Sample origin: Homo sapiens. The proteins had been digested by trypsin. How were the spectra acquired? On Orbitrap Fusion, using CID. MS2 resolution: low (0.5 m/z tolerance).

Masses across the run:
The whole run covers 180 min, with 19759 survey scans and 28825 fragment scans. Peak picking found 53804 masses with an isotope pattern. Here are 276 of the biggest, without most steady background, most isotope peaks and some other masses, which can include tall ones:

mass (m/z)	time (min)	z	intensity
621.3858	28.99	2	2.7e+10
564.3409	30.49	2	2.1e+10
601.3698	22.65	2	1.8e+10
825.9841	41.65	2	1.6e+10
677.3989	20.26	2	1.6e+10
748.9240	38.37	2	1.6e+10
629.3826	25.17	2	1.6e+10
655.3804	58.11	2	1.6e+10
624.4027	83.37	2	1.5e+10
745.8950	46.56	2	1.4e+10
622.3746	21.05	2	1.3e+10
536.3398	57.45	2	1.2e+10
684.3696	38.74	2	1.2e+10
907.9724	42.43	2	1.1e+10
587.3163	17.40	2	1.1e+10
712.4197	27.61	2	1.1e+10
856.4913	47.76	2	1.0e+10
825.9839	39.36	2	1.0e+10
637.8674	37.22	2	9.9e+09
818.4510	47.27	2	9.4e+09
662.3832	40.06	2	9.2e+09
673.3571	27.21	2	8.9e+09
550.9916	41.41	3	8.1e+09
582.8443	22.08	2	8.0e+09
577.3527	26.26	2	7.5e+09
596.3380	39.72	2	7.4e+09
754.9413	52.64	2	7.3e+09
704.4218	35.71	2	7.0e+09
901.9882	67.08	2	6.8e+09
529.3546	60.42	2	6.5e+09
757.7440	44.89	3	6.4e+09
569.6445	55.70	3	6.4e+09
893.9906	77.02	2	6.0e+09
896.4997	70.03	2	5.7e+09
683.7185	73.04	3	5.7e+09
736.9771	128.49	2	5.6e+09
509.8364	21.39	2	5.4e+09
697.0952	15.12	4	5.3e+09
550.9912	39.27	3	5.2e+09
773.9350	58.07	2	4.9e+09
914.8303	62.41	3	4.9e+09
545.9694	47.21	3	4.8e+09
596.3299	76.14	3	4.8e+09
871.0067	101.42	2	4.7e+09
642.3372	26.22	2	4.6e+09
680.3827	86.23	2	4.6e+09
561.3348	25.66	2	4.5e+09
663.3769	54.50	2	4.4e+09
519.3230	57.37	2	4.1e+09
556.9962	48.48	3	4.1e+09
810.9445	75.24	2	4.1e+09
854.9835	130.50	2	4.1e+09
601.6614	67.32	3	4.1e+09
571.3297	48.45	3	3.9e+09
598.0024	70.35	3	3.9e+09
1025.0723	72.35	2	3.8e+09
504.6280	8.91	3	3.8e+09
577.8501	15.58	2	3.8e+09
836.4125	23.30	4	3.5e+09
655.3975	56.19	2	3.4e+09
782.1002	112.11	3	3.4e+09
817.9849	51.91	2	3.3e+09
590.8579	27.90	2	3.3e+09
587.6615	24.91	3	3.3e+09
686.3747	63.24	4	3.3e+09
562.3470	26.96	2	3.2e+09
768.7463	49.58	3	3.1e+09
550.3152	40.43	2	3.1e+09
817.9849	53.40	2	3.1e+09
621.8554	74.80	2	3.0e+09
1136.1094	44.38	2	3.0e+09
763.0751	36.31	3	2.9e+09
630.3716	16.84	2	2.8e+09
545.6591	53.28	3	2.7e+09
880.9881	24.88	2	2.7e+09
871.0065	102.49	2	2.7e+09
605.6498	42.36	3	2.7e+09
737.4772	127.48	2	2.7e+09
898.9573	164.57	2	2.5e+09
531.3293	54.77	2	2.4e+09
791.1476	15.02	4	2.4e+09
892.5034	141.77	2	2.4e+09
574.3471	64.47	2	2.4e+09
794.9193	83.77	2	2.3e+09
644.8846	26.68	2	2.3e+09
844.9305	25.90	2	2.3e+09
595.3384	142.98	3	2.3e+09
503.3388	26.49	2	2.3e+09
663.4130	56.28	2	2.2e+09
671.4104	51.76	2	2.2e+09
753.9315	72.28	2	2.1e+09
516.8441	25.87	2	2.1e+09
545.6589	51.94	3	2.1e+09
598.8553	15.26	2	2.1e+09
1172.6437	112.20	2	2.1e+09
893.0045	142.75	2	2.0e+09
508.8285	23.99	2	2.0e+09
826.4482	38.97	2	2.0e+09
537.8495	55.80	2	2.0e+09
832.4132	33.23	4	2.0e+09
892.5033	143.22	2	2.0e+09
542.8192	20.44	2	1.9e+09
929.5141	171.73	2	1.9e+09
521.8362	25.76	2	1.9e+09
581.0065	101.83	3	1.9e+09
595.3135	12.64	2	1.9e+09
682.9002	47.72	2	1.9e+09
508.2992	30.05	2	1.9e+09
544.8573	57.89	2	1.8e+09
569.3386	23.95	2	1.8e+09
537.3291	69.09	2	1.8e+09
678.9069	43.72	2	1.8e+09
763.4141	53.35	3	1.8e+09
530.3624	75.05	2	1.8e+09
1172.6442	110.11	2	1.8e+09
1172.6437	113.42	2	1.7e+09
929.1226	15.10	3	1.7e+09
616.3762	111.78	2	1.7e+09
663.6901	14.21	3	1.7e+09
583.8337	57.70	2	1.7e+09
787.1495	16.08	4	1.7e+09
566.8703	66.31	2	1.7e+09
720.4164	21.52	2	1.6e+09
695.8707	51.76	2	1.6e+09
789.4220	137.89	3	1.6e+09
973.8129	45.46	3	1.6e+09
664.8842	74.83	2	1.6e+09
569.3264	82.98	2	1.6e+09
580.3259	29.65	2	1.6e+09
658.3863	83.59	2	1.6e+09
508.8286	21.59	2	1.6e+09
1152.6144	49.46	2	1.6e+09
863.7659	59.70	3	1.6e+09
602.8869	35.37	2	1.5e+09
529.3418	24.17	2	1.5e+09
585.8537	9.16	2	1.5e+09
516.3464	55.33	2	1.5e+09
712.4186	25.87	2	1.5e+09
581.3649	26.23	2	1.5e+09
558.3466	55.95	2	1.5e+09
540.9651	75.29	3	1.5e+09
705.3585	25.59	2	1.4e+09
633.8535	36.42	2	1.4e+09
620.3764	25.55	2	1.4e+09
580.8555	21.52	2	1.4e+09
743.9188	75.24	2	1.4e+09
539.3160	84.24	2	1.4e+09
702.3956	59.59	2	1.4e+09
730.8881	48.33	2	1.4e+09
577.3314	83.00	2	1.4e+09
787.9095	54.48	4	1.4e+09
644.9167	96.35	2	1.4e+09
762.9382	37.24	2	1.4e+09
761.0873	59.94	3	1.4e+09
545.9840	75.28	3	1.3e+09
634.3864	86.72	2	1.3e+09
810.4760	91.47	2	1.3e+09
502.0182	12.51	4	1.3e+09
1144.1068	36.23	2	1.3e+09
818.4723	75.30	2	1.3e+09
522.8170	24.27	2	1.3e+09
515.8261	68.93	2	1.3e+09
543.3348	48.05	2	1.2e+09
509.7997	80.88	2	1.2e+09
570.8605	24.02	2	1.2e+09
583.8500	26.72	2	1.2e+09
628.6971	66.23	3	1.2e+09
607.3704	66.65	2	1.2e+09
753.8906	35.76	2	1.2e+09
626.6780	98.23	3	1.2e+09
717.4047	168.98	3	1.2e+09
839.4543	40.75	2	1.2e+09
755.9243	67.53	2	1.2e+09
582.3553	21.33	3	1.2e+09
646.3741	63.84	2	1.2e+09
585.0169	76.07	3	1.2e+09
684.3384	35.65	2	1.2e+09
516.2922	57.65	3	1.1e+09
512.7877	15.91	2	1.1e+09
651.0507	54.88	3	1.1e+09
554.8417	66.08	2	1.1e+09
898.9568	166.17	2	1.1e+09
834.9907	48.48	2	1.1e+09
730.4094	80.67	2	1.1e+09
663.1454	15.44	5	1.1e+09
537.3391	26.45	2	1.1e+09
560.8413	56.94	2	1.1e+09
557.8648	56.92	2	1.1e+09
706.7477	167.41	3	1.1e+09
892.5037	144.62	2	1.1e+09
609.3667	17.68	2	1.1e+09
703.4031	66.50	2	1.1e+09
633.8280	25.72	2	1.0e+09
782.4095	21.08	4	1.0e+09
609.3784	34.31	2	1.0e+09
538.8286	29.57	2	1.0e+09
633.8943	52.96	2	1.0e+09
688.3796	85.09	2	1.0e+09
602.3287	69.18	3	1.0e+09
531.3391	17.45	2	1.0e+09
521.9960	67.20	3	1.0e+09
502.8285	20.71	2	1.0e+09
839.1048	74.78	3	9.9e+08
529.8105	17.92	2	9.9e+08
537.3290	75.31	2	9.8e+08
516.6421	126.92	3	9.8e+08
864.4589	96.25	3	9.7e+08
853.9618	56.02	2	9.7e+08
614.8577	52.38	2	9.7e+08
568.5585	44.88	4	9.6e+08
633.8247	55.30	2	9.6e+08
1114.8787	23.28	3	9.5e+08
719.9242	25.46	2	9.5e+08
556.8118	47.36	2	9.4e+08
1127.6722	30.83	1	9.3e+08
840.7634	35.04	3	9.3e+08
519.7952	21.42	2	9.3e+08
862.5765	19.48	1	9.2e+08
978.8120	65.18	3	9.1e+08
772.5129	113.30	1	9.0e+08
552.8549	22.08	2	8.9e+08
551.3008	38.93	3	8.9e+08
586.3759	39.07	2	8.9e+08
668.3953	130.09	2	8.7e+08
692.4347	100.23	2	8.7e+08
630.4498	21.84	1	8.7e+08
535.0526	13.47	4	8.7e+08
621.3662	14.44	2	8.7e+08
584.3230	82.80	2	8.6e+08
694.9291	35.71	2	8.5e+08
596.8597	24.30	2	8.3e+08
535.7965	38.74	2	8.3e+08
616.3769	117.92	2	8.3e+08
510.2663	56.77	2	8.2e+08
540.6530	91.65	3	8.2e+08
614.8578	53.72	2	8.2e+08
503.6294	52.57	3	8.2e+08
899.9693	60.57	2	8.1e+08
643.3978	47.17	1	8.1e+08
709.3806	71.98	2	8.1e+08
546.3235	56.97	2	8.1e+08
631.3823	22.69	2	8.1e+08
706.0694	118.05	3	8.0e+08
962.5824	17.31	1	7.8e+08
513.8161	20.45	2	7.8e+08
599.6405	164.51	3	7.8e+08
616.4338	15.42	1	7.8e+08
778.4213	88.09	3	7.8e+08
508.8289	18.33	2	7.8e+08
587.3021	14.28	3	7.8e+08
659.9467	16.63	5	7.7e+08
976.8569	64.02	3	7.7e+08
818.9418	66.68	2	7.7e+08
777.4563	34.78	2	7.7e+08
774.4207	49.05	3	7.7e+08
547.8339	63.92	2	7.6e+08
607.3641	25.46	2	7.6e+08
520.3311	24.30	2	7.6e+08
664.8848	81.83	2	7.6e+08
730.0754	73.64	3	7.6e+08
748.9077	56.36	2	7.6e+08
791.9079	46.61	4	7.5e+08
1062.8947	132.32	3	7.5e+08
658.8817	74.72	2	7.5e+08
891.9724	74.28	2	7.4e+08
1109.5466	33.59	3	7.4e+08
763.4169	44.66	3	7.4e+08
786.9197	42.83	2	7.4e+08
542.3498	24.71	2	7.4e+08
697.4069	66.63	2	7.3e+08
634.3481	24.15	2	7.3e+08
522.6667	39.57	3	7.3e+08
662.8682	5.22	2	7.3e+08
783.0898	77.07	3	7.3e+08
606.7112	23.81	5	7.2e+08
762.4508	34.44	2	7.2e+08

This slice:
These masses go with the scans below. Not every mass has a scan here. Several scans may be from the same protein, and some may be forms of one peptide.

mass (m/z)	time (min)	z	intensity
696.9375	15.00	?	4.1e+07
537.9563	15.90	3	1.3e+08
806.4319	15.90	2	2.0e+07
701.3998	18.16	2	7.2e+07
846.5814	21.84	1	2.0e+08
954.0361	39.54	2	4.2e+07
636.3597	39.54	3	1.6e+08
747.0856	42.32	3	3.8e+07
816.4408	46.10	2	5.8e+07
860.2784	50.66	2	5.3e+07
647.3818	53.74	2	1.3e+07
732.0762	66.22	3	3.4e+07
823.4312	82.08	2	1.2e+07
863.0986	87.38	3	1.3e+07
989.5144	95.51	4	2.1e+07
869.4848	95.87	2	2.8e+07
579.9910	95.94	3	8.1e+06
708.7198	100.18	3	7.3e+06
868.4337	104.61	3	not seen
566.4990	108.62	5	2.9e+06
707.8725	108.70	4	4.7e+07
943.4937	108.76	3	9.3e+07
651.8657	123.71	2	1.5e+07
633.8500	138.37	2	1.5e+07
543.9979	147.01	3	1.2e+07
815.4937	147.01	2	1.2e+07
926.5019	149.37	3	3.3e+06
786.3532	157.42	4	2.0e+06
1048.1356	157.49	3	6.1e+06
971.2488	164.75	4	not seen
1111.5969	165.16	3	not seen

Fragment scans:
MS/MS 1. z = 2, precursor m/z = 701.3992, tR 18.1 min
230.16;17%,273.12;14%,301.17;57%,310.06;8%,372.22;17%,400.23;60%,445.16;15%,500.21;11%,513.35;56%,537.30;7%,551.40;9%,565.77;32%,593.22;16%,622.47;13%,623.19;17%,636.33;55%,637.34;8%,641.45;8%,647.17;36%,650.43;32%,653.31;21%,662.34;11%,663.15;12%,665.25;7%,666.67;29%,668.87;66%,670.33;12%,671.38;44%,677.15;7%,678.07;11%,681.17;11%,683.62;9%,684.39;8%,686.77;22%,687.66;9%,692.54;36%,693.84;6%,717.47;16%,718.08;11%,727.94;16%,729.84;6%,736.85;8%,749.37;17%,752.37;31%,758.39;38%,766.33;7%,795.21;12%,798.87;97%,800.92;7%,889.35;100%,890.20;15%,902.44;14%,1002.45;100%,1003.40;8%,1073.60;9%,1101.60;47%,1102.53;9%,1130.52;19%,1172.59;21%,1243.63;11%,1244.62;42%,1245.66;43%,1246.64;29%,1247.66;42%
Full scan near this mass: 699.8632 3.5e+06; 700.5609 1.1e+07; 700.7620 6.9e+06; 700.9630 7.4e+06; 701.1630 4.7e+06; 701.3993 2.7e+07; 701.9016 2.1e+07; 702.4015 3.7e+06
First choice: (+229.16)-AVLHVH(+15.99)GGGGPR, probability 90%
From: Basement membrane-specific heparan sulfate proteoglycan core protein (HSPG2, P98160)
Fragment ions: 273.12 [a1], 301.17 [b1], 372.22 [a2], 400.23 [b2], 445.16 [y9++], 500.21 [y6], 513.35 [b3], 537.30 [b9++], 551.40 [y11++], 565.77 [b10++], 622.47 [a4], 650.43 [b4], 653.31 [y7], 692.54 [p-H2O++], 749.37 [b5], 752.37 [y8], 889.35 [y9], 890.20 [y9 M+1], 902.44 [b6], 1002.45 [y10], 1003.40 [y10 M+1], 1073.60 [b9], 1101.60 [y11], 1102.53 [y11 M+1], 1130.52 [b10]

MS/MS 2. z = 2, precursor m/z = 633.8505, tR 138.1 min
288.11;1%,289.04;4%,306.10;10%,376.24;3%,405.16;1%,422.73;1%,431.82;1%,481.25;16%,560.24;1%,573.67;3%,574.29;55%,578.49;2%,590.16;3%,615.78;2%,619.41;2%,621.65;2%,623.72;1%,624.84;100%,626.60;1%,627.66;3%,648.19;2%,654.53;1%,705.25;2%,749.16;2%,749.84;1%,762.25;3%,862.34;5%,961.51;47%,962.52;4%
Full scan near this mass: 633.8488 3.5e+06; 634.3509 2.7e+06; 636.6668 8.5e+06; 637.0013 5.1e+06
First choice: (+229.16)-SPAYTLVWT, probability 99%
From: Basement membrane-specific heparan sulfate proteoglycan core protein (HSPG2, P98160)
Fragment ions: 306.10 [y2], 619.41 [y5], 624.84 [p-H2O++], 862.34 [b6], 961.51 [b7], 962.52 [b7 M+1]

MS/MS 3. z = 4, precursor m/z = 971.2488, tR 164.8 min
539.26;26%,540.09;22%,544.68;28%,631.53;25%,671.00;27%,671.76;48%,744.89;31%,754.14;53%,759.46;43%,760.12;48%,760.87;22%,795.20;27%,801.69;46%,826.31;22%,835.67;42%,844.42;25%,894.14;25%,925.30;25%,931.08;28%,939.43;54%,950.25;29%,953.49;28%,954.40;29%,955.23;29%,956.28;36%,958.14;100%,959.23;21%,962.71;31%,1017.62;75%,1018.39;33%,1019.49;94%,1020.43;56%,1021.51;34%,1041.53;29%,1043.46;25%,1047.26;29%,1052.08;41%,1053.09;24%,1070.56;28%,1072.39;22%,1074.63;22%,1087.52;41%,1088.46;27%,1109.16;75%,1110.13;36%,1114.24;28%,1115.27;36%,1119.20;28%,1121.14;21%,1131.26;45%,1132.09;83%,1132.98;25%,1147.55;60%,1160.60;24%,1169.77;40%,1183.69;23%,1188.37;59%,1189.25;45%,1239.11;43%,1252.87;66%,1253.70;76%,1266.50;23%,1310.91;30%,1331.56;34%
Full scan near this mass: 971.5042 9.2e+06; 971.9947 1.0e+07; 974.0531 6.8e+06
First choice: (+229.16)-IESSSSTVAEGQTLDLSC(+57.02)VVAGQAHAQVTWYK(+229.16) via the M+1 peak, probability 35% / (+229.16)-IESSSSTVAEGQ(+0.98)TLDLSC(+57.02)VVAGQAHAQVTWYK(+229.16), probability 25%
From: Basement membrane-specific heparan sulfate proteoglycan core protein (HSPG2, P98160), if the peptide is right
Fragment ions, taking the likeliest candidate: 539.26 [y2], 631.53 [y8++], 795.20 [y12++], 826.31 [y4 or y20+++], 844.42 [y13++], 894.14 [y14++], 931.08 [y23+++], 1017.62 [y16++], 1147.55 [b20++], 1188.37 [y19++], 1239.11 [y20++], 1310.91 [b24++], 1331.56 [y22++]

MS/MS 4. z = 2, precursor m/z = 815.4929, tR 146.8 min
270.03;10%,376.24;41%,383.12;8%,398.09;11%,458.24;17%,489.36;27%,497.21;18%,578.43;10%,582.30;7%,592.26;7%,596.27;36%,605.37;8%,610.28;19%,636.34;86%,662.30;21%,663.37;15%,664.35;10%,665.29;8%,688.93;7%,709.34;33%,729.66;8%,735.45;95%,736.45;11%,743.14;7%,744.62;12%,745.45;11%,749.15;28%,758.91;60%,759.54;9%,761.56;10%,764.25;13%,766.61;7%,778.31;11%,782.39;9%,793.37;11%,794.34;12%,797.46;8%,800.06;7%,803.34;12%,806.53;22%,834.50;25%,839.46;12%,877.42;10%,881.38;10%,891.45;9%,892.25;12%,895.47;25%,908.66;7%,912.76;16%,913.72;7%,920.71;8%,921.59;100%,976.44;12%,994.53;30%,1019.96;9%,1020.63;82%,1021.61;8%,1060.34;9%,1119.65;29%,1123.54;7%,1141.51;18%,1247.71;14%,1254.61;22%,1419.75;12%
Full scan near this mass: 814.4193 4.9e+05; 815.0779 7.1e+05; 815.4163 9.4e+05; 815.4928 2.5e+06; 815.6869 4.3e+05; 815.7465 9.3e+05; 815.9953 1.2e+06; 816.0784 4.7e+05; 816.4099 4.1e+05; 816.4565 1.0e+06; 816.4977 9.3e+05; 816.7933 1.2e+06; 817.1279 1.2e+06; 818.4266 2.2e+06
First choice: IPGDQVVSVVFIK(+229.16), probability 99%
From: Basement membrane-specific heparan sulfate proteoglycan core protein (HSPG2, P98160)
Fragment ions: 376.24 [y1], 383.12 [b4], 489.36 [y2], 582.30 [a6], 592.26 [b6-H2O], 610.28 [b6], 636.34 [y3], 709.34 [b7], 735.45 [y4], 736.45 [y4 M+1], 758.91 [y12++], 778.31 [b8-H2O], 806.53 [p-H2O++], 834.50 [y5], 877.42 [b9-H2O], 895.47 [b9], 921.59 [y6], 976.44 [b10-H2O], 994.53 [b10], 1020.63 [y7], 1021.61 [y7 M+1], 1119.65 [y8], 1123.54 [b11-H2O], 1141.51 [b11], 1247.71 [y9], 1254.61 [b12], 1419.75 [y11]

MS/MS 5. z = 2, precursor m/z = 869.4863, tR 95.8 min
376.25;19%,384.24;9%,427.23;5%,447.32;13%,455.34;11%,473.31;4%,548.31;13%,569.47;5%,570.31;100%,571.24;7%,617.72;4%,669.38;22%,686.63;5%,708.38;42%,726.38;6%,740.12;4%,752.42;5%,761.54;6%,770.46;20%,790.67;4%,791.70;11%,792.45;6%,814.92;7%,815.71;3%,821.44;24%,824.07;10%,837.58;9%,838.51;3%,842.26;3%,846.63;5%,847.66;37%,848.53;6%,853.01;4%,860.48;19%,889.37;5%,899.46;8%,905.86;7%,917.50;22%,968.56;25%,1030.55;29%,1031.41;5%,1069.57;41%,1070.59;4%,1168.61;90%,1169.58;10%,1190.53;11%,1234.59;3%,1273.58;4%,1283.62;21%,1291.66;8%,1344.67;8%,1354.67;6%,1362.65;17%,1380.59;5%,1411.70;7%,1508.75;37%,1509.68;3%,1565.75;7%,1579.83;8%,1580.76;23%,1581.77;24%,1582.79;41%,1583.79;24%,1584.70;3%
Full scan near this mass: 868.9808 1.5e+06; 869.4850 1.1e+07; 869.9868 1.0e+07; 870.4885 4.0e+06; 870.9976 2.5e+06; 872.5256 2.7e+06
First choice: (+229.16)-PGADVTFIC(+57.02)TAK(+229.16), probability 99%
From: Basement membrane-specific heparan sulfate proteoglycan core protein (HSPG2, P98160)
Fragment ions: 376.25 [y1], 384.24 [b2], 427.23 [a3], 447.32 [y2], 455.34 [b3], 548.31 [y3], 570.31 [b4], 571.24 [b4 M+1], 669.38 [b5], 708.38 [y4], 752.42 [b6-H2O], 770.46 [b6], 821.44 [y5], 860.48 [p-H2O++], 899.46 [b7-H2O], 917.50 [b7], 968.56 [y6], 1030.55 [b8], 1031.41 [b8 M+1], 1069.57 [y7], 1070.59 [y7 M+1], 1168.61 [y8], 1169.58 [y8 M+1], 1190.53 [b9], 1273.58 [b10-H2O], 1283.62 [y9], 1291.66 [b10], 1344.67 [b11-H2O], 1354.67 [y10], 1362.65 [b11], 1411.70 [y11]

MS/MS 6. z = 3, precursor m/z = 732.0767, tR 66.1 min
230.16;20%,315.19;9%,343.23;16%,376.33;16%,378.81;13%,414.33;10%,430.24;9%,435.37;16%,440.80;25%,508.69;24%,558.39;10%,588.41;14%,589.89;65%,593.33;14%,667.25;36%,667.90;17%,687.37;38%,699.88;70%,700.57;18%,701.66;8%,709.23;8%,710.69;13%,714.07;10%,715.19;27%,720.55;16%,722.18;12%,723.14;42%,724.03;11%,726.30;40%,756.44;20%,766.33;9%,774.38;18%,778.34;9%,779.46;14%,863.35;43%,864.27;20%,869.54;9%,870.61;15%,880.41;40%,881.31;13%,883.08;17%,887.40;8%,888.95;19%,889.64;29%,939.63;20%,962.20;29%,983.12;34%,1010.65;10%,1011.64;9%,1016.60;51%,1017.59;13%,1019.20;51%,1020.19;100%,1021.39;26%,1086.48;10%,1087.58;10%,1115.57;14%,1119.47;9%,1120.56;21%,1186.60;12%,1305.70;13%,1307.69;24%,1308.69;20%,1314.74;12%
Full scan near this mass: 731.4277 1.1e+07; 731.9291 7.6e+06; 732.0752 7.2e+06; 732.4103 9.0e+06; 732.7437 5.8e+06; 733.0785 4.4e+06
First choice: (+229.16)-SISAVSLEVAQPGPSNRPR, probability 99%
From: Basement membrane-specific heparan sulfate proteoglycan core protein (HSPG2, P98160)
Fragment ions: 315.19 [y5++], 430.24 [b2], 440.80 [y8++], 558.39 [b9++], 588.41 [b4], 589.89 [y11++], 687.37 [b5], 709.23 [y6-NH3], 756.44 [b6-H2O], 766.33 [y7-NH3], 774.38 [b6], 869.54 [b7-H2O], 880.41 [y8], 881.31 [y8 M+1], 883.08 [y17++], 887.40 [b7], 939.63 [y18++], 962.20 [b17++], 1010.65 [b18++], 1016.60 [b8], 1017.59 [b8 M+1], 1115.57 [b9], 1186.60 [b10], 1307.69 [y12], 1308.69 [y12 M+1], 1314.74 [b11]

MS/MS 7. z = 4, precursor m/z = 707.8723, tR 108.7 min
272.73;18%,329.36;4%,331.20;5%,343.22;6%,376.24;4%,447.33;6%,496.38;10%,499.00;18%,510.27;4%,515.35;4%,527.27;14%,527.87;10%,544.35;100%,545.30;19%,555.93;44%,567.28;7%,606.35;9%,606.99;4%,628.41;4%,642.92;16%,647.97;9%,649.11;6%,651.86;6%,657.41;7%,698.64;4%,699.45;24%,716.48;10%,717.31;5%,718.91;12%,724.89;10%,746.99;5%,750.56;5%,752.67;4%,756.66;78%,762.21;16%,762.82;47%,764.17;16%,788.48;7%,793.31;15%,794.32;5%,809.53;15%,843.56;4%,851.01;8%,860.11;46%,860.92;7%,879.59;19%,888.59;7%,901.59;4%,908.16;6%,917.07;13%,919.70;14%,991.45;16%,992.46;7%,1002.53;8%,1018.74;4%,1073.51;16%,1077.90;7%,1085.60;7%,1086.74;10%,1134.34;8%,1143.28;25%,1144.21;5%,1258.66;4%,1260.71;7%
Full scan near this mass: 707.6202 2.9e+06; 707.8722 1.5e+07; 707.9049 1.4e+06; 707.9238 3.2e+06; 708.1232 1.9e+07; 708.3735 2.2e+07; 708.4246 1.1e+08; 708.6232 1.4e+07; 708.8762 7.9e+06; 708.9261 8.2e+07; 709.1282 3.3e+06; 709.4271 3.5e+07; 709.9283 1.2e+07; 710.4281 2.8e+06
First choice: (+229.16)-C(+57.02)SATGSPTPTLEWTGGPGGQLPAK(+229.16), probability 99%
From: Basement membrane-specific heparan sulfate proteoglycan core protein (HSPG2, P98160)
Fragment ions: 272.73 [y3++], 329.36 [y4++], 376.24 [y1], 447.33 [y2], 496.38 [b8++], 499.00 [y8++], 527.27 [y9++ or y3-NH3], 544.35 [y3], 545.30 [y3 M+1], 555.93 [y10++], 606.35 [y11++], 657.41 [y4], 699.45 [y12++], 716.48 [b12++], 764.17 [y13++], 793.31 [b6], 794.32 [b6 M+1], 809.53 [b13++], 851.01 [b14-H2O++], 860.11 [b14++], 879.59 [b15-H2O++], 888.59 [b15++], 917.07 [b16++], 919.70 [y16++], 991.45 [b8], 992.46 [b8 M+1], 1018.74 [y18++], 1086.74 [b20++], 1143.28 [b21++]

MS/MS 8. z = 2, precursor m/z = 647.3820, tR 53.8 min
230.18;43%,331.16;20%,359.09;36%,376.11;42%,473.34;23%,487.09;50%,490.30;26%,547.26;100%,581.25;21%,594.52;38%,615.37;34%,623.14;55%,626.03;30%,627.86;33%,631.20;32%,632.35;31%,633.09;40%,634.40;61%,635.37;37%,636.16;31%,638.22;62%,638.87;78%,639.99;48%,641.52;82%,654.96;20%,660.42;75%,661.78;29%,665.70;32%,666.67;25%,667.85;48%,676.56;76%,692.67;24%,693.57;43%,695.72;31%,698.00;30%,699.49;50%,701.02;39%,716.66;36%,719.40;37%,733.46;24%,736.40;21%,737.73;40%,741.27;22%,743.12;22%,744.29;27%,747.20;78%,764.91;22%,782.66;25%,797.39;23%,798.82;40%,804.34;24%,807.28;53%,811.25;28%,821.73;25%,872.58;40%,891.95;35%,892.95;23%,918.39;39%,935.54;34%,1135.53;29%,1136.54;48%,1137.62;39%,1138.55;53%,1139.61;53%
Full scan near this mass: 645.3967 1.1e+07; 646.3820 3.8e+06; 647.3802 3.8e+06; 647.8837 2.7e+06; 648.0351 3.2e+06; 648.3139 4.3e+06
First choice: (+229.16)-EQFLGNK(+229.16), probability 99%
From: Basement membrane-specific heparan sulfate proteoglycan core protein (HSPG2, P98160)
Fragment ions: 331.16 [a1], 359.09 [b1], 376.11 [y1], 487.09 [b2], 490.30 [y2], 547.26 [y3], 638.22 [p-H2O++], 660.42 [y4], 747.20 [b4], 804.34 [b5], 807.28 [y5], 918.39 [b6], 935.54 [y6]

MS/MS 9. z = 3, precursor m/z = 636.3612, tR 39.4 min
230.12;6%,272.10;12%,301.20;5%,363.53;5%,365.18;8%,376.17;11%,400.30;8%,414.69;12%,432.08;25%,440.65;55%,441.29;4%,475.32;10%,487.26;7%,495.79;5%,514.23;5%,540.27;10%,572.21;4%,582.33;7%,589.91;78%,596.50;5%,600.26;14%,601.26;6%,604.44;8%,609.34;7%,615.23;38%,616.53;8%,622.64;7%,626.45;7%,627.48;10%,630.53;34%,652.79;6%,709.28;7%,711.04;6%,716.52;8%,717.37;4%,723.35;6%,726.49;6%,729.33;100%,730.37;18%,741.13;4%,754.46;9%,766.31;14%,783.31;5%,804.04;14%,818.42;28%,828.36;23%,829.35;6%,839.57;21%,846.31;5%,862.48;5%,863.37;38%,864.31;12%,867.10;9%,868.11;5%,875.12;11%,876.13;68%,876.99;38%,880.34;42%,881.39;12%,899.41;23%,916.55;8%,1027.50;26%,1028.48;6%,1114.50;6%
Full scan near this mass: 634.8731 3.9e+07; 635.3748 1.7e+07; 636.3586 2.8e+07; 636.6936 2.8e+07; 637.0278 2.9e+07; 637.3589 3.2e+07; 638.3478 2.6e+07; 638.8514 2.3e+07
Against scan 6, this peptide measures about 287.15 Da lighter. The peaks in common include scan 6's y8, y8++ and y11++. Shifted by that mass: that scan's b4 to 301.20 (b1 here), b5 to 400.30 (b2 here), b6 to 487.26 (b3 here), b7 to 600.26 (b4 here), b8 to 729.33 (b5 here).
First choice: (+229.16)-AVSLEVAQPGPSNRPR, probability 99%
From: Basement membrane-specific heparan sulfate proteoglycan core protein (HSPG2, P98160)
Fragment ions: 272.10 [y2], 301.20 [b1], 365.18 [b5++], 400.30 [b2], 414.69 [b6++], 432.08 [y8-NH3++ or y8-H2O++], 440.65 [y8++], 487.26 [b3], 514.23 [b8++], 540.27 [y10++], 589.91 [y11++], 600.26 [b4], 601.26 [b4 M+1], 630.53 [p-H2O+++], 709.28 [y6-NH3], 729.33 [b5], 730.37 [b5 M+1], 754.46 [y14++], 766.31 [y7-NH3], 783.31 [y7], 804.04 [y15++], 818.42 [b14++], 828.36 [b6], 829.35 [b6 M+1], 863.37 [y8-NH3], 864.31 [y8-NH3 M+1], 867.10 [b15++], 880.34 [y8], 899.41 [b7], 1027.50 [b8], 1028.48 [b8 M+1]

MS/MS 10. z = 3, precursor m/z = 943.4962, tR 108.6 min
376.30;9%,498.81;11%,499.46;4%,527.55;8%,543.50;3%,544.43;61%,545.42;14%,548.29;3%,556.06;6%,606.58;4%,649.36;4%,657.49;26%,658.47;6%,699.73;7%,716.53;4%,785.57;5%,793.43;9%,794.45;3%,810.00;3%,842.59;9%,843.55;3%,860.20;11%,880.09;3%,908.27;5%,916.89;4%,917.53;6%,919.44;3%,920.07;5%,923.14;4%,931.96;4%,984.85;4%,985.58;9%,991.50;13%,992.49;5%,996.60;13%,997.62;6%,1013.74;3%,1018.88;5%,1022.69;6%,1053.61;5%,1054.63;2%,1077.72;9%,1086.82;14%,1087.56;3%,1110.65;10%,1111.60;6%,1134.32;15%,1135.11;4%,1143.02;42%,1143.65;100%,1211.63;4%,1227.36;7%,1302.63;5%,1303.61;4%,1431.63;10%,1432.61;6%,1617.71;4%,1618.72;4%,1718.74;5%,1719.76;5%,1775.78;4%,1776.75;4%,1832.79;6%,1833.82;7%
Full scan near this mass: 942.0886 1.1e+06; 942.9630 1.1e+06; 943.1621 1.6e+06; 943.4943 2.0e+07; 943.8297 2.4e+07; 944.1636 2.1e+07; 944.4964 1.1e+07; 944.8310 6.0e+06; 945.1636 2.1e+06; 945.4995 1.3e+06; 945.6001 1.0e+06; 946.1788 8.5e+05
Same neutral mass as scan 7, in a different charge state and at about the same time. Shared peaks include scan 7's y1, y3, y4, y8++, y10++, y11++, y16++ and y18++.
First choice: (+229.16)-C(+57.02)SATGSPTPTLEWTGGPGGQLPAK(+229.16), probability 99%
From: Basement membrane-specific heparan sulfate proteoglycan core protein (HSPG2, P98160)
Fragment ions: 376.30 [y1], 498.81 [y8++], 527.55 [y9++], 544.43 [y3], 545.42 [y3 M+1], 548.29 [b3], 556.06 [y10++], 606.58 [y11++], 649.36 [b4], 657.49 [y4], 658.47 [y4 M+1], 716.53 [b12++], 785.57 [y5], 793.43 [b6], 794.45 [b6 M+1], 842.59 [y6], 843.55 [y6 M+1], 860.20 [b14++], 916.89 [b16++], 919.44 [y16++], 991.50 [b8], 992.49 [b8 M+1], 996.60 [y8], 997.62 [y8 M+1], 1018.88 [y18++], 1022.69 [b19++], 1053.61 [y9], 1054.63 [y9 M+1], 1077.72 [b20-H2O++], 1086.82 [b20++], 1110.65 [y10], 1111.60 [y10 M+1], 1134.32 [b21-H2O++], 1143.02 [b21++], 1227.36 [b23++], 1302.63 [b11], 1303.61 [b11 M+1], 1431.63 [b12], 1432.61 [b12 M+1], 1617.71 [b13], 1618.72 [b13 M+1], 1718.74 [b14], 1719.76 [b14 M+1], 1775.78 [b15], 1776.75 [b15 M+1], 1832.79 [b16], 1833.82 [b16 M+1]

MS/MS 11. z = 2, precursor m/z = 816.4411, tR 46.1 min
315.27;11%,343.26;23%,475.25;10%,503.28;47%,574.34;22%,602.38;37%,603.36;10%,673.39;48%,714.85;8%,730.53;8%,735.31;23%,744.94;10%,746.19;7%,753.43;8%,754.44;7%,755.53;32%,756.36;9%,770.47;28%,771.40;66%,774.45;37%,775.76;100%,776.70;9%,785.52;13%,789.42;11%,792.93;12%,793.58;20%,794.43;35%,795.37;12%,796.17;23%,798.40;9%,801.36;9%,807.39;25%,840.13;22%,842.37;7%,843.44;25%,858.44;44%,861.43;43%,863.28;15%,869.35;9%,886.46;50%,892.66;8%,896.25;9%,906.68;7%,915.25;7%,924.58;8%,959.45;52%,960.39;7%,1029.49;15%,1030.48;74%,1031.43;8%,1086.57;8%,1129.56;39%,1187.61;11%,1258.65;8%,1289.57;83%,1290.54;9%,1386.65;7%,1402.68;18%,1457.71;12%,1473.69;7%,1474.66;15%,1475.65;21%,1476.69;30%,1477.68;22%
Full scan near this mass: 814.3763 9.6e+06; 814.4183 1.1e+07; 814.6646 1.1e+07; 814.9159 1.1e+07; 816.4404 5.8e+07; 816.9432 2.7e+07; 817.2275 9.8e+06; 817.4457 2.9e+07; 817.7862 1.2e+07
First choice: (+229.16)-LC(+57.02)VATSPAGTAQAR, probability 99%
From: Basement membrane-specific heparan sulfate proteoglycan core protein (HSPG2, P98160)
Fragment ions: 315.27 [a1], 343.26 [b1], 475.25 [a2], 503.28 [b2], 574.34 [a3], 602.38 [b3], 603.36 [y6], 673.39 [b4], 753.43 [y8-H2O], 771.40 [y8], 774.45 [b5], 807.39 [p-H2O++], 843.44 [b6-H2O], 858.44 [y9], 861.43 [b6], 959.45 [y10], 960.39 [y10 M+1], 1029.49 [b8], 1030.48 [y11], 1031.43 [y11 M+1], 1086.57 [b9], 1129.56 [y12], 1187.61 [b10], 1258.65 [b11], 1289.57 [y13], 1290.54 [y13 M+1], 1386.65 [b12], 1457.71 [b13]

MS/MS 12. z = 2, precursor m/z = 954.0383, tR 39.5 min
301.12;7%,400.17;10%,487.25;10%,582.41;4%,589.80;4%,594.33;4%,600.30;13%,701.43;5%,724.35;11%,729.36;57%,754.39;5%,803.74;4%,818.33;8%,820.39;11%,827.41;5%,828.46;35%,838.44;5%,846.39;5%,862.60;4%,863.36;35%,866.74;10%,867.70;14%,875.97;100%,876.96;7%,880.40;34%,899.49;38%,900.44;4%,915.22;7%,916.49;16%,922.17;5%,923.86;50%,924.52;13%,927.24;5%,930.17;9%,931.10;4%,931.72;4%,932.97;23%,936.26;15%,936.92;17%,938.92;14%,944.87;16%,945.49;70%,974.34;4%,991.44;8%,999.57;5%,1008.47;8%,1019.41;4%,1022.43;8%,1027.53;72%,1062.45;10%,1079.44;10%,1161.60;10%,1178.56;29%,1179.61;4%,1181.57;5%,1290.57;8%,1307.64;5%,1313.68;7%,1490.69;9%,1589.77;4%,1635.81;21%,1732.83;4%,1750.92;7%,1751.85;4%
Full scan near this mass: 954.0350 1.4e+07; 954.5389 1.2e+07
Same neutral mass as scan 9, in a different charge state and at about the same time. Shared peaks include scan 9's b5, b6, b7, b8, b14++, y8, y11++ and y14++.
First choice: (+229.16)-AVSLEVAQPGPSNRPR, probability 99%
From: Basement membrane-specific heparan sulfate proteoglycan core protein (HSPG2, P98160)
Fragment ions: 301.12 [b1], 400.17 [b2], 487.25 [b3], 582.41 [b4-H2O], 589.80 [y11++], 600.30 [b4], 701.43 [a5], 729.36 [b5], 754.39 [y14++], 818.33 [b14++], 828.46 [b6], 863.36 [y8-NH3], 880.40 [y8], 899.49 [b7], 900.44 [b7 M+1], 944.87 [p-H2O++], 991.44 [y9-NH3], 999.57 [a8], 1008.47 [y9], 1027.53 [b8], 1062.45 [y10-NH3], 1079.44 [y10], 1161.60 [y11-NH3], 1178.56 [y11], 1179.61 [y11 M+1], 1181.57 [b10], 1290.57 [y12-NH3], 1307.64 [y12], 1490.69 [y14-NH3], 1589.77 [y15-NH3], 1635.81 [b14], 1732.83 [b15]

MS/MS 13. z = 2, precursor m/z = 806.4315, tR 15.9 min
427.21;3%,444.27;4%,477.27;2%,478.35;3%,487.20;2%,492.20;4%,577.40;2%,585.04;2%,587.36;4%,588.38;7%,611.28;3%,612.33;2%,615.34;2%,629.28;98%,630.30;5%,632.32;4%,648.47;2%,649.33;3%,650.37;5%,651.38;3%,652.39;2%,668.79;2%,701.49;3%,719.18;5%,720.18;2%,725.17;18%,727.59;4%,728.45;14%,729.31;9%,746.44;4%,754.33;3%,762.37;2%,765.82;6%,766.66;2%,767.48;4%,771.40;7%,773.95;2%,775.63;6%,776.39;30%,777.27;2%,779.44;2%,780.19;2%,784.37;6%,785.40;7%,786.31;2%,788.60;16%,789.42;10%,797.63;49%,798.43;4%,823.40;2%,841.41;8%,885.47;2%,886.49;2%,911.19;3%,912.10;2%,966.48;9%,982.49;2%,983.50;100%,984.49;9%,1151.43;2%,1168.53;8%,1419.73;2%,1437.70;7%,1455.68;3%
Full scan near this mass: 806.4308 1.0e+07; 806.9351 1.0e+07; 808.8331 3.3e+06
First choice: (+229.16)-AWQRPDGQPATR, probability 99%
From: Basement membrane-specific heparan sulfate proteoglycan core protein (HSPG2, P98160)
Fragment ions: 427.21 [y4-NH3], 444.27 [y4], 487.20 [b2], 587.36 [a3], 611.28 [y6-H2O], 615.34 [b3], 629.28 [y6], 630.30 [y6 M+1], 754.33 [b4-NH3], 771.40 [b4], 797.63 [p-H2O++], 823.40 [y8-H2O], 841.41 [y8], 966.48 [b6-NH3], 983.50 [b6], 984.49 [b6 M+1], 1168.53 [b8], 1419.73 [b11-H2O], 1437.70 [b11]

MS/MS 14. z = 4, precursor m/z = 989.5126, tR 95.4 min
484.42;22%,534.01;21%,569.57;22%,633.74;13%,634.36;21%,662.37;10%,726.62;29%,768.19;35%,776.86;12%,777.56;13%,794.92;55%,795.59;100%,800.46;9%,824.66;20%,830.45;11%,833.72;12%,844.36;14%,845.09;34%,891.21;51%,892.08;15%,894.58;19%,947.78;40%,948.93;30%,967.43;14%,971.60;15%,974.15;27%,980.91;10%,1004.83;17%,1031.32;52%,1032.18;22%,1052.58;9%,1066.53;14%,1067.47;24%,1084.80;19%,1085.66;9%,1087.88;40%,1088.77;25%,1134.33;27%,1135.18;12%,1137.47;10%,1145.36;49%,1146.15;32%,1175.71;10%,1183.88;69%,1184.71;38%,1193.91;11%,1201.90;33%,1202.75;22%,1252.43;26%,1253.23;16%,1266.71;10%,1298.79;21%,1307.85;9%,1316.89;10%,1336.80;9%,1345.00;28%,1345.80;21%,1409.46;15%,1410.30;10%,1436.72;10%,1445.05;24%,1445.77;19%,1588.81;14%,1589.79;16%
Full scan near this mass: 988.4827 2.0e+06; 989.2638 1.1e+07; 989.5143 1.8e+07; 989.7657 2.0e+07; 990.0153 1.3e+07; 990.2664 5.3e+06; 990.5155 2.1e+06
First choice: (+229.16)-IEPSSSHVAEGQTLDLN(+0.98)C(+57.02)VVPGQAHAQVTWHK(+229.16), probability 35% / (+229.16)-IEPSSSHVAEGQTLDLNC(+57.02)VVPGQAHAQVTWHK(+229.16) via the M+1 peak, probability 35% / (+229.16)-IEPSSSHVAEGQ(+0.98)TLDLNC(+57.02)VVPGQAHAQVTWHK(+229.16), probability 15% / (+229.16)-IEPSSSHVAEGQTLDLNC(+57.02)VVPGQAHAQ(+0.98)VTWHK(+229.16), probability 10%
From: Basement membrane-specific heparan sulfate proteoglycan core protein (HSPG2, P98160)
Fragment ions, taking the likeliest candidate: 484.42 [b7++], 534.01 [b8++], 569.57 [b9++ or b3], 633.74 [b10++], 662.37 [b11++], 726.62 [b12++], 776.86 [b13++], 794.92 [y12++], 800.46 [y4], 830.45 [b6], 833.72 [b14++], 891.21 [b15++], 947.78 [b16++], 967.43 [b7], 974.15 [y15++], 1031.32 [y16++], 1066.53 [b8], 1087.88 [y17++], 1137.47 [b9], 1145.36 [y18++], 1183.88 [b20++], 1201.90 [y19++], 1266.71 [b10], 1307.85 [y21-H2O++], 1316.89 [y21++], 1588.81 [y12], 1589.79 [y12 M+1]

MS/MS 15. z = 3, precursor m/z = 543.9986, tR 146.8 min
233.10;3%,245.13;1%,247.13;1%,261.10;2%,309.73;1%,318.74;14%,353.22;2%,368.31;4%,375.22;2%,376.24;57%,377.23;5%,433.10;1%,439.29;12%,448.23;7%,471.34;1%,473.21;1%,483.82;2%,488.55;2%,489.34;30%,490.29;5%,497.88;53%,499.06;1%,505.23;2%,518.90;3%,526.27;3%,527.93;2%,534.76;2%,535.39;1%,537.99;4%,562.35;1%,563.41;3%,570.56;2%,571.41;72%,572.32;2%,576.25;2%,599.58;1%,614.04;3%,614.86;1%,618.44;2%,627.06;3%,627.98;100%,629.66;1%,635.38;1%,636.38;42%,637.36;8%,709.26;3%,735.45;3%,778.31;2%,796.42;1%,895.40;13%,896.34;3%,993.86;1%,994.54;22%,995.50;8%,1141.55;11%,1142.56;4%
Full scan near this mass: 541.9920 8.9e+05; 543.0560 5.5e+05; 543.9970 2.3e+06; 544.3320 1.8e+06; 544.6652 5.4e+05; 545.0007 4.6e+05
The same neutral mass as scan 4, in a different charge state and at about the same time. The peaks in common include scan 4's b7, b9, b10, b11, y1, y2, y3 and y4.
First choice: IPGDQVVSVVFIK(+229.16), probability 99%
From: Basement membrane-specific heparan sulfate proteoglycan core protein (HSPG2, P98160)
Fragment ions: 318.74 [y3++], 368.31 [y4++], 376.24 [y1], 377.23 [y1 M+1], 439.29 [b9-H2O++], 448.23 [b9++], 489.34 [y2], 490.29 [y2 M+1], 497.88 [b10++], 537.99 [p-H2O+++], 571.41 [b11++], 618.44 [y3-H2O], 627.98 [b12++], 636.38 [y3], 637.36 [y3 M+1], 709.26 [b7], 735.45 [y4], 796.42 [b8], 895.40 [b9], 896.34 [b9 M+1], 994.54 [b10], 995.50 [b10 M+1], 1141.55 [b11], 1142.56 [b11 M+1]

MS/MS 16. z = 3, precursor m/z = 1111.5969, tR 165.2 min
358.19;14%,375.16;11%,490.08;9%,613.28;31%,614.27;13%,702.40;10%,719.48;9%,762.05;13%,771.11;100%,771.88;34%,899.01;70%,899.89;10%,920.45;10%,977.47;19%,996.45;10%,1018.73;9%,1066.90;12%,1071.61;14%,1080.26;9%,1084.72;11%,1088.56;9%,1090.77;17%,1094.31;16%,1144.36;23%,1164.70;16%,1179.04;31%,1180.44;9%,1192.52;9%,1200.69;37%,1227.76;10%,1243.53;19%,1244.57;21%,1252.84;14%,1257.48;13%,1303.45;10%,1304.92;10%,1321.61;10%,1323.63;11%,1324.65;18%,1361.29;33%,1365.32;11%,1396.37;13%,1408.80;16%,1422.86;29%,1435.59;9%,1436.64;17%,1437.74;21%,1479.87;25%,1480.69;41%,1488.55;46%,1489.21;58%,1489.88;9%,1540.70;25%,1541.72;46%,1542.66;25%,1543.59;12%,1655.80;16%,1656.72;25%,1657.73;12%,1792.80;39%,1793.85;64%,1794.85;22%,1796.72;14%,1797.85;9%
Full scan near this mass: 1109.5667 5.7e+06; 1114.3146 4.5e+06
First choice: (+229.16)-QPGTPPLSSTQLQIDPSLHEFQLVDLSR, probability 90%
From: Basement membrane-specific heparan sulfate proteoglycan core protein (HSPG2, P98160)
Fragment ions: 358.19 [b1], 375.16 [y3], 490.08 [y4], 613.28 [b4], 614.27 [b4 M+1], 702.40 [y6], 771.11 [y13++], 920.45 [b7], 977.47 [y8], 996.45 [y17-H2O++], 1088.56 [y9-H2O], 1179.04 [b20++], 1243.53 [y10], 1323.63 [b11], 1436.64 [b12], 1479.87 [b25++], 1488.55 [y27++], 1540.70 [y13], 1655.80 [y14], 1792.80 [b15]

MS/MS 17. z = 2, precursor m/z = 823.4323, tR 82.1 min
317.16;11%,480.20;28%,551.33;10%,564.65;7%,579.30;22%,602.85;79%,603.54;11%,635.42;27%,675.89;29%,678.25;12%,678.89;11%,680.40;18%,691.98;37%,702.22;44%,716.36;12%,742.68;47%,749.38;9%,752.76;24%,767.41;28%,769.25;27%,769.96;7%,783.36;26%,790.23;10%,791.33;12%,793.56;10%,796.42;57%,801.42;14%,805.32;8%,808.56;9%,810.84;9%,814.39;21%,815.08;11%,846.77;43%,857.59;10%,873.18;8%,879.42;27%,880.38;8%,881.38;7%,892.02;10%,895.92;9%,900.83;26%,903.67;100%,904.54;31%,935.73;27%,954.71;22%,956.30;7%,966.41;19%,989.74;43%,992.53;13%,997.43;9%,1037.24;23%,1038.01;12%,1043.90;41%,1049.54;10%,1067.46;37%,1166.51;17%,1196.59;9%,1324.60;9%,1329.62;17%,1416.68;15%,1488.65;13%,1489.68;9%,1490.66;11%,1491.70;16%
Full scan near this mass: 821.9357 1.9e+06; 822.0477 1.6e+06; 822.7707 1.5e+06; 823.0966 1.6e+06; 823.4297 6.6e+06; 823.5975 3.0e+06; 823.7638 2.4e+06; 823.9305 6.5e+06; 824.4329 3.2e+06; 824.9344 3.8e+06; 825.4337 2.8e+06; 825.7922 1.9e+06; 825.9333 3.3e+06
First choice: (+229.16)-SYVTSPQGFQFR, probability 99%
From: Basement membrane-specific heparan sulfate proteoglycan core protein (HSPG2, P98160)
Fragment ions: 317.16 [b1], 480.20 [b2], 551.33 [a3], 579.30 [b3], 680.40 [b4], 749.38 [b5-H2O], 767.41 [b5], 814.39 [p-H2O++], 879.42 [y7], 880.38 [y7 M+1], 966.41 [y8], 992.53 [b7], 1049.54 [b8], 1067.46 [y9], 1166.51 [y10], 1196.59 [b9], 1324.60 [b10], 1329.62 [y11]

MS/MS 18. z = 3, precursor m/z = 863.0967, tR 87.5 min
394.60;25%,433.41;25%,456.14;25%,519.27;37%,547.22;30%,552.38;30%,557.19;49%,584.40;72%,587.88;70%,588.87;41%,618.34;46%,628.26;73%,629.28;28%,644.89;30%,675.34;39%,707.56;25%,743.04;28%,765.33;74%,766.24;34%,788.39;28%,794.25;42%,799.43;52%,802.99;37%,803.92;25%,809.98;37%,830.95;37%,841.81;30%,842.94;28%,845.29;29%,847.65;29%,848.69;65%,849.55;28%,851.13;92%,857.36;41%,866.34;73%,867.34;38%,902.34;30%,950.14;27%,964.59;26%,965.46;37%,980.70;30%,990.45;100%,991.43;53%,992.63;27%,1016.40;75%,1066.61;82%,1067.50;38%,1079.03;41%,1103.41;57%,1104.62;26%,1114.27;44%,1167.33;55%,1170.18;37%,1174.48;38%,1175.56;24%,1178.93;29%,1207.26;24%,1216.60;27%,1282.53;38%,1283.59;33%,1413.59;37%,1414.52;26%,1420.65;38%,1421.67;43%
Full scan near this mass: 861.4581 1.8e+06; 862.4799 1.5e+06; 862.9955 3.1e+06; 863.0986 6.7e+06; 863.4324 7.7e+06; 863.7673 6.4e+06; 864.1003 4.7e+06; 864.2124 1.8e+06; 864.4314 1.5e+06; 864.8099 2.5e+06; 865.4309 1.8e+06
First choice: (+229.16)-MASVGLSDIAMDTTVTHATSHGR, probability 99%
From: Basement membrane-specific heparan sulfate proteoglycan core protein (HSPG2, P98160)
Fragment ions: 456.14 [y4], 519.27 [b3], 552.38 [b9++], 557.19 [y5], 584.40 [y11++], 618.34 [b4], 628.26 [y6], 629.28 [y6 M+1], 675.34 [b5], 707.56 [y13++], 743.04 [y14++ or y22+++], 765.33 [y7], 766.24 [y7 M+1], 788.39 [b6], 799.43 [y15++], 802.99 [b14-H2O++], 866.34 [y8], 867.34 [y8 M+1], 965.46 [y9], 980.70 [b17++], 990.45 [b8], 991.43 [b8 M+1], 1016.40 [b18++], 1066.61 [b19++ or y10], 1114.27 [y22++], 1174.48 [b10], 1175.56 [b10 M+1], 1178.93 [b21++], 1207.26 [b22++], 1282.53 [y12], 1283.59 [y12 M+1], 1413.59 [y13], 1414.52 [y13 M+1], 1420.65 [b12]

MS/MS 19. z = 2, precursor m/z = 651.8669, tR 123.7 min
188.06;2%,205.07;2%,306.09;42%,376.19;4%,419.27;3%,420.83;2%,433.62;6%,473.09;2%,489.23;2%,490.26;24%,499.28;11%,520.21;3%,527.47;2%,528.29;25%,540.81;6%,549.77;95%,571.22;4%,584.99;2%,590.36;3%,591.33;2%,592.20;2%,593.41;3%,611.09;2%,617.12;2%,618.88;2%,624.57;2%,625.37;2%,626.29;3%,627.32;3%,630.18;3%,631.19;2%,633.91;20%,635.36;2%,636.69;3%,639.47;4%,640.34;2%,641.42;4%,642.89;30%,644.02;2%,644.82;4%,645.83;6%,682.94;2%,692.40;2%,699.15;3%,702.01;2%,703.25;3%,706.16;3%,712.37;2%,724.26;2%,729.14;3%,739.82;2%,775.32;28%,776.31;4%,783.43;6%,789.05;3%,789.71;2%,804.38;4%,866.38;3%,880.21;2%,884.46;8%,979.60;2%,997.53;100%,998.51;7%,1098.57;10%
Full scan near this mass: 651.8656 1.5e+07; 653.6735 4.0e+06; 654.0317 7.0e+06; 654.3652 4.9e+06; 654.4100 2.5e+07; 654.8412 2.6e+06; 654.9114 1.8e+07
First choice: (+229.16)-AAGVPSATITW, probability 99%
From: Basement membrane-specific heparan sulfate proteoglycan core protein (HSPG2, P98160)
Fragment ions: 205.07 [y1], 306.09 [y2], 419.27 [y3], 520.21 [y4], 528.29 [b4], 625.37 [b5], 642.89 [p-H2O++], 712.37 [b6], 775.32 [y7], 776.31 [y7 M+1], 783.43 [b7], 866.38 [b8-H2O], 884.46 [b8], 979.60 [b9-H2O], 997.53 [b9], 998.51 [b9 M+1], 1098.57 [b10]

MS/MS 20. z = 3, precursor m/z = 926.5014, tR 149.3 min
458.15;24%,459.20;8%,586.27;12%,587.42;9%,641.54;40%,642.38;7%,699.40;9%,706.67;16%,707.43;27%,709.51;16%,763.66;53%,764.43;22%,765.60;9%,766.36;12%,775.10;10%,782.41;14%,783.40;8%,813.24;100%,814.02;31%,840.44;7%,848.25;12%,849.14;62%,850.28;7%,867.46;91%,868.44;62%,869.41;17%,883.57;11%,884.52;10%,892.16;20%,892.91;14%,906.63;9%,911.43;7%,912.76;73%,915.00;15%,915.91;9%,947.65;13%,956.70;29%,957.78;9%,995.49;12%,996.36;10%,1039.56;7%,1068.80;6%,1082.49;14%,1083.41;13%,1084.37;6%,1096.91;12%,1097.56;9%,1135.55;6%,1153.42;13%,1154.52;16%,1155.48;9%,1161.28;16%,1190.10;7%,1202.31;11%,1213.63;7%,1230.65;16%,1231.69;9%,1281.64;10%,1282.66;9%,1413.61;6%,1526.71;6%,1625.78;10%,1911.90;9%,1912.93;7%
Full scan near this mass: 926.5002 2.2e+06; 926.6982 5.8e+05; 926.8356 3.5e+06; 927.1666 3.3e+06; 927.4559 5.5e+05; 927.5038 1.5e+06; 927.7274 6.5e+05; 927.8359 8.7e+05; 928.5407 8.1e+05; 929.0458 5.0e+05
First choice: (+229.16)-PDVQITGNNIMLVASQPALQGPER, probability 90%
From: Basement membrane-specific heparan sulfate proteoglycan core protein (HSPG2, P98160)
Fragment ions: 458.15 [y4], 459.20 [y4 M+1], 586.27 [y5], 641.54 [b10++], 699.40 [y6], 763.66 [b12++], 782.41 [b5], 783.40 [b5 M+1], 813.24 [b13++], 848.25 [b14++], 867.46 [y8], 868.44 [y8 M+1], 883.57 [b6], 892.16 [b15++], 995.49 [y9], 1082.49 [y10], 1096.91 [b19++], 1135.55 [y11-H2O], 1153.42 [y11], 1281.64 [b10], 1282.66 [b10 M+1]

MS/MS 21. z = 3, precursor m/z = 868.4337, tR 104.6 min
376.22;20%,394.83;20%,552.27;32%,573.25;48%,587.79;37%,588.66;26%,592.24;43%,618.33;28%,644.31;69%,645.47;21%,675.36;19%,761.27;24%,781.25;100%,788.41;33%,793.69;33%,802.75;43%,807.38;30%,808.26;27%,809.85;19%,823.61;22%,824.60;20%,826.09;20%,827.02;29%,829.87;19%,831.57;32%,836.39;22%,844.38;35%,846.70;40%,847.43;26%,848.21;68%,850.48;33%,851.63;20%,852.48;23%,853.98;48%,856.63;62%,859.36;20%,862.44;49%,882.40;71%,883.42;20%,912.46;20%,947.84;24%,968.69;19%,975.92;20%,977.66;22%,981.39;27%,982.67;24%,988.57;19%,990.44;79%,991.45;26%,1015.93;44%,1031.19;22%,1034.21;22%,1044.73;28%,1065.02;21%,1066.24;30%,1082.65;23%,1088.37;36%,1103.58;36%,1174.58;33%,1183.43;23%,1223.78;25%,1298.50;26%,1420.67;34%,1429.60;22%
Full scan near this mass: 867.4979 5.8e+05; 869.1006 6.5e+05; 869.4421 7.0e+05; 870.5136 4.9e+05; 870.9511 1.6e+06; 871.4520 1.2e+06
Against scan 18, this peptide measures about 16.01 Da heavier. Recurring here: scan 18's b4, b5, b6, b8, b10, b12 and b18++. Moved by the same mass: that scan's y5 to 573.25, y6 to 644.31, y7 to 781.25, y8 to 882.40, y9 to 981.39.
First choice: (+229.16)-MASVGLSDIAMDTTVTHATSH(+15.99)GR, probability 70%
From: Basement membrane-specific heparan sulfate proteoglycan core protein (HSPG2, P98160), if the peptide is right
Fragment ions: 573.25 [y5], 592.24 [y11++], 618.33 [b4], 644.31 [y6], 645.47 [y6 M+1], 675.36 [b5], 761.27 [b13++], 781.25 [y7], 788.41 [b6], 807.38 [y15++], 847.43 [a7], 852.48 [b15-H2O++], 862.44 [p-H2O+++], 882.40 [y8], 883.42 [y8 M+1], 912.46 [b16++], 981.39 [y9], 990.44 [b8], 991.45 [b8 M+1], 1015.93 [b18++], 1034.21 [y20-H2O++], 1082.65 [y10], 1103.58 [b9], 1174.58 [b10], 1183.43 [y11], 1298.50 [y12], 1420.67 [b12], 1429.60 [y13]

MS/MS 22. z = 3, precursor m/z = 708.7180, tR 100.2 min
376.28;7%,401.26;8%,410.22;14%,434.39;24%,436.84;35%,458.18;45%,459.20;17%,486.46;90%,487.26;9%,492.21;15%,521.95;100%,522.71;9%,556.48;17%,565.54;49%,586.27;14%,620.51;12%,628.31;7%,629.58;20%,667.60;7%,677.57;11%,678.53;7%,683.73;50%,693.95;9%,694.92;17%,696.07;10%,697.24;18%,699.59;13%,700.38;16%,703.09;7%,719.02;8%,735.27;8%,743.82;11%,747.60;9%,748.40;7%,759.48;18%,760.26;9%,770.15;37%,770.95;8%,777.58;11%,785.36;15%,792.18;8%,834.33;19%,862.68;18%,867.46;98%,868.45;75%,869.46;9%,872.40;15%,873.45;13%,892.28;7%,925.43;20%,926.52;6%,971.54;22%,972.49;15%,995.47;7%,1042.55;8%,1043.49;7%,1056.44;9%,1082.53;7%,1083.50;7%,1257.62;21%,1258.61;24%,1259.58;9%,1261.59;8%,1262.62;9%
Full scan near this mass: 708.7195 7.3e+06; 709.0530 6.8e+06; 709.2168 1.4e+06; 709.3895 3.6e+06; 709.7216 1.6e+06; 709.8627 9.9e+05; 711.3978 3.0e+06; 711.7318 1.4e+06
Compared with scan 20, this peptide measures about 653.35 Da lighter. Recurring here: scan 20's y4, y5, y8, y9 and y10. Shifted by that mass, divided by the ion's charge: scan 20's b10 to 628.31 (b4 here), b12++ to 436.84 (b6++ here), b13++ to 486.46 (b7++ here), b14++ to 521.95 (b8++ here), b15++ to 565.54 (b9++ here).
First choice: (+229.16)-GNNIMLVASQPALQGPER, probability 99%
From: Basement membrane-specific heparan sulfate proteoglycan core protein (HSPG2, P98160)
Fragment ions: 401.26 [y3 or b2], 434.39 [y8++], 436.84 [b6++], 458.18 [y4], 459.20 [y4 M+1], 486.46 [b7++], 521.95 [b8++], 556.48 [b9-H2O++], 565.54 [b9++], 586.27 [y5], 620.51 [b10-H2O++], 628.31 [b4], 629.58 [b10++], 683.73 [y13++], 759.48 [b5], 770.15 [b13++], 862.68 [b15++ or y16++], 867.46 [y8], 872.40 [b6], 971.54 [b7], 972.49 [b7 M+1], 995.47 [y9], 1042.55 [b8], 1082.53 [y10], 1257.62 [b10]

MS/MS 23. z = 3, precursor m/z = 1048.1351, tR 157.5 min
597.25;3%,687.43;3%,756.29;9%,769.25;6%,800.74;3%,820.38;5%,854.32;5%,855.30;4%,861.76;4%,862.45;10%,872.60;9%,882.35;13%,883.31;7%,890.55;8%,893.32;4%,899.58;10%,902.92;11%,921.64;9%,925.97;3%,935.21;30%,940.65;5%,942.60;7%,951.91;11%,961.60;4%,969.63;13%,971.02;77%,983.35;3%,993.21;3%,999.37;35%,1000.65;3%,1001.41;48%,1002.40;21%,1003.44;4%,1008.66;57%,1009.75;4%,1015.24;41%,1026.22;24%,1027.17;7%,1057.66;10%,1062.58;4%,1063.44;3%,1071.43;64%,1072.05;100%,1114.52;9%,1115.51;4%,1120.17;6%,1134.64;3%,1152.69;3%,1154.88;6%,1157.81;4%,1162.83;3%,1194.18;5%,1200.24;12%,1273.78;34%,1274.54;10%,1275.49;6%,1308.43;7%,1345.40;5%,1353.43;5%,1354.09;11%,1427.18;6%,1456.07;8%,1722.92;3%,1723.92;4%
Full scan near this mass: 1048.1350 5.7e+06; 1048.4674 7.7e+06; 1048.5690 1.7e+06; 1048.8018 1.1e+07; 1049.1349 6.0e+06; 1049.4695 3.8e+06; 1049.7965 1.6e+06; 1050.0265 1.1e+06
First choice: (+229.16)-GPC(+57.02)PDGHFYLEHSAAC(+57.02)LPC(+57.02)FC(+57.02)FGIT, probability 99%
From: Basement membrane-specific heparan sulfate proteoglycan core protein (HSPG2, P98160)
Fragment ions: 597.25 [y5], 687.43 [b10++], 756.29 [b5], 820.38 [b12++], 890.55 [b14-H2O++], 899.58 [b14++], 902.92 [b21+++], 925.97 [b15-H2O++], 935.21 [b15++], 951.91 [b22+++], 971.02 [b23+++], 983.35 [y8-H2O], 1001.41 [y8], 1002.40 [y8 M+1], 1008.66 [b24+++], 1015.24 [b16++], 1062.58 [b17-H2O++], 1071.43 [b17++], 1114.52 [y9], 1115.51 [y9 M+1], 1120.17 [b18++], 1194.18 [y20++], 1200.24 [b19++], 1273.78 [b20++], 1427.18 [b22++], 1456.07 [b23++]

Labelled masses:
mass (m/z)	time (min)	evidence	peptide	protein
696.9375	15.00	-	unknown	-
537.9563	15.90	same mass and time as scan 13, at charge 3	(+229.16)-AWQRPDGQPATR	HSPG2
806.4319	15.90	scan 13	(+229.16)-AWQRPDGQPATR	HSPG2
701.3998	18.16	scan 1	(+229.16)-AVLHVH(+15.99)GGGGPR	HSPG2
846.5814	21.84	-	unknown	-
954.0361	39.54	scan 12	(+229.16)-AVSLEVAQPGPSNRPR	HSPG2
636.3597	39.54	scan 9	(+229.16)-AVSLEVAQPGPSNRPR	HSPG2
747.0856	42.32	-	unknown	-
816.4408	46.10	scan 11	(+229.16)-LC(+57.02)VATSPAGTAQAR	HSPG2
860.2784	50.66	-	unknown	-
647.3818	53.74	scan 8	(+229.16)-EQFLGNK(+229.16)	HSPG2
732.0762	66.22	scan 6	(+229.16)-SISAVSLEVAQPGPSNRPR	HSPG2
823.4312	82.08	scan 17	(+229.16)-SYVTSPQGFQFR	HSPG2
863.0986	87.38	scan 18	(+229.16)-MASVGLSDIAMDTTVTHATSHGR	HSPG2
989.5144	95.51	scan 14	(+229.16)-IEPSSSHVAEGQTLDLN(+0.98)C(+57.02)VVPGQAHAQVTWHK(+229.16) (modification uncertain)	HSPG2
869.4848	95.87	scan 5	(+229.16)-PGADVTFIC(+57.02)TAK(+229.16)	HSPG2
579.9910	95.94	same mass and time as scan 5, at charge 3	(+229.16)-PGADVTFIC(+57.02)TAK(+229.16)	HSPG2
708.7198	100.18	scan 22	(+229.16)-GNNIMLVASQPALQGPER	HSPG2
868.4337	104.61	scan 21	(+229.16)-MASVGLSDIAMDTTVTHATSH(+15.99)GR (uncertain)	HSPG2, if the peptide is right
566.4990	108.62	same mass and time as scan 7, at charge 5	(+229.16)-C(+57.02)SATGSPTPTLEWTGGPGGQLPAK(+229.16)	HSPG2
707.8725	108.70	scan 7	(+229.16)-C(+57.02)SATGSPTPTLEWTGGPGGQLPAK(+229.16)	HSPG2
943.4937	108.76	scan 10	(+229.16)-C(+57.02)SATGSPTPTLEWTGGPGGQLPAK(+229.16)	HSPG2
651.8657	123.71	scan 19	(+229.16)-AAGVPSATITW	HSPG2
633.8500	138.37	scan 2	(+229.16)-SPAYTLVWT	HSPG2
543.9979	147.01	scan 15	IPGDQVVSVVFIK(+229.16)	HSPG2
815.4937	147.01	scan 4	IPGDQVVSVVFIK(+229.16)	HSPG2
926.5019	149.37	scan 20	(+229.16)-PDVQITGNNIMLVASQPALQGPER	HSPG2
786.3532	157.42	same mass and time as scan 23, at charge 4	(+229.16)-GPC(+57.02)PDGHFYLEHSAAC(+57.02)LPC(+57.02)FC(+57.02)FGIT	HSPG2
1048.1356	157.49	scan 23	(+229.16)-GPC(+57.02)PDGHFYLEHSAAC(+57.02)LPC(+57.02)FC(+57.02)FGIT	HSPG2
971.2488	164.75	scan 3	(+229.16)-IESSSSTVAEGQTLDLSC(+57.02)VVAGQAHAQVTWYK(+229.16) via the M+1 peak (only a guess)	HSPG2, if the peptide is right
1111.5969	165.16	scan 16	(+229.16)-QPGTPPLSSTQLQIDPSLHEFQLVDLSR	HSPG2

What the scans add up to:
- Scans 1, 2, 4, 5, 6, 7, 8, 9, 10, 11, 12, 13, 14, 15, 16, 17, 18, 19, 20, 22 and 23: 18 peptides of Basement membrane-specific heparan sulfate proteoglycan core protein (HSPG2, P98160). These scans cover residues 126-138, 176-187, 503-527, 560-587, 600-606, 702-724, 1063-1074, 1433-1456, 1505-1523, 1785-1796, 1799-1807, 1887-1910, 1946-1957, 1979-1989, 2024-2037 and 2156-2187 of its 4391 residues. Scans 3 and 21 may belong here too.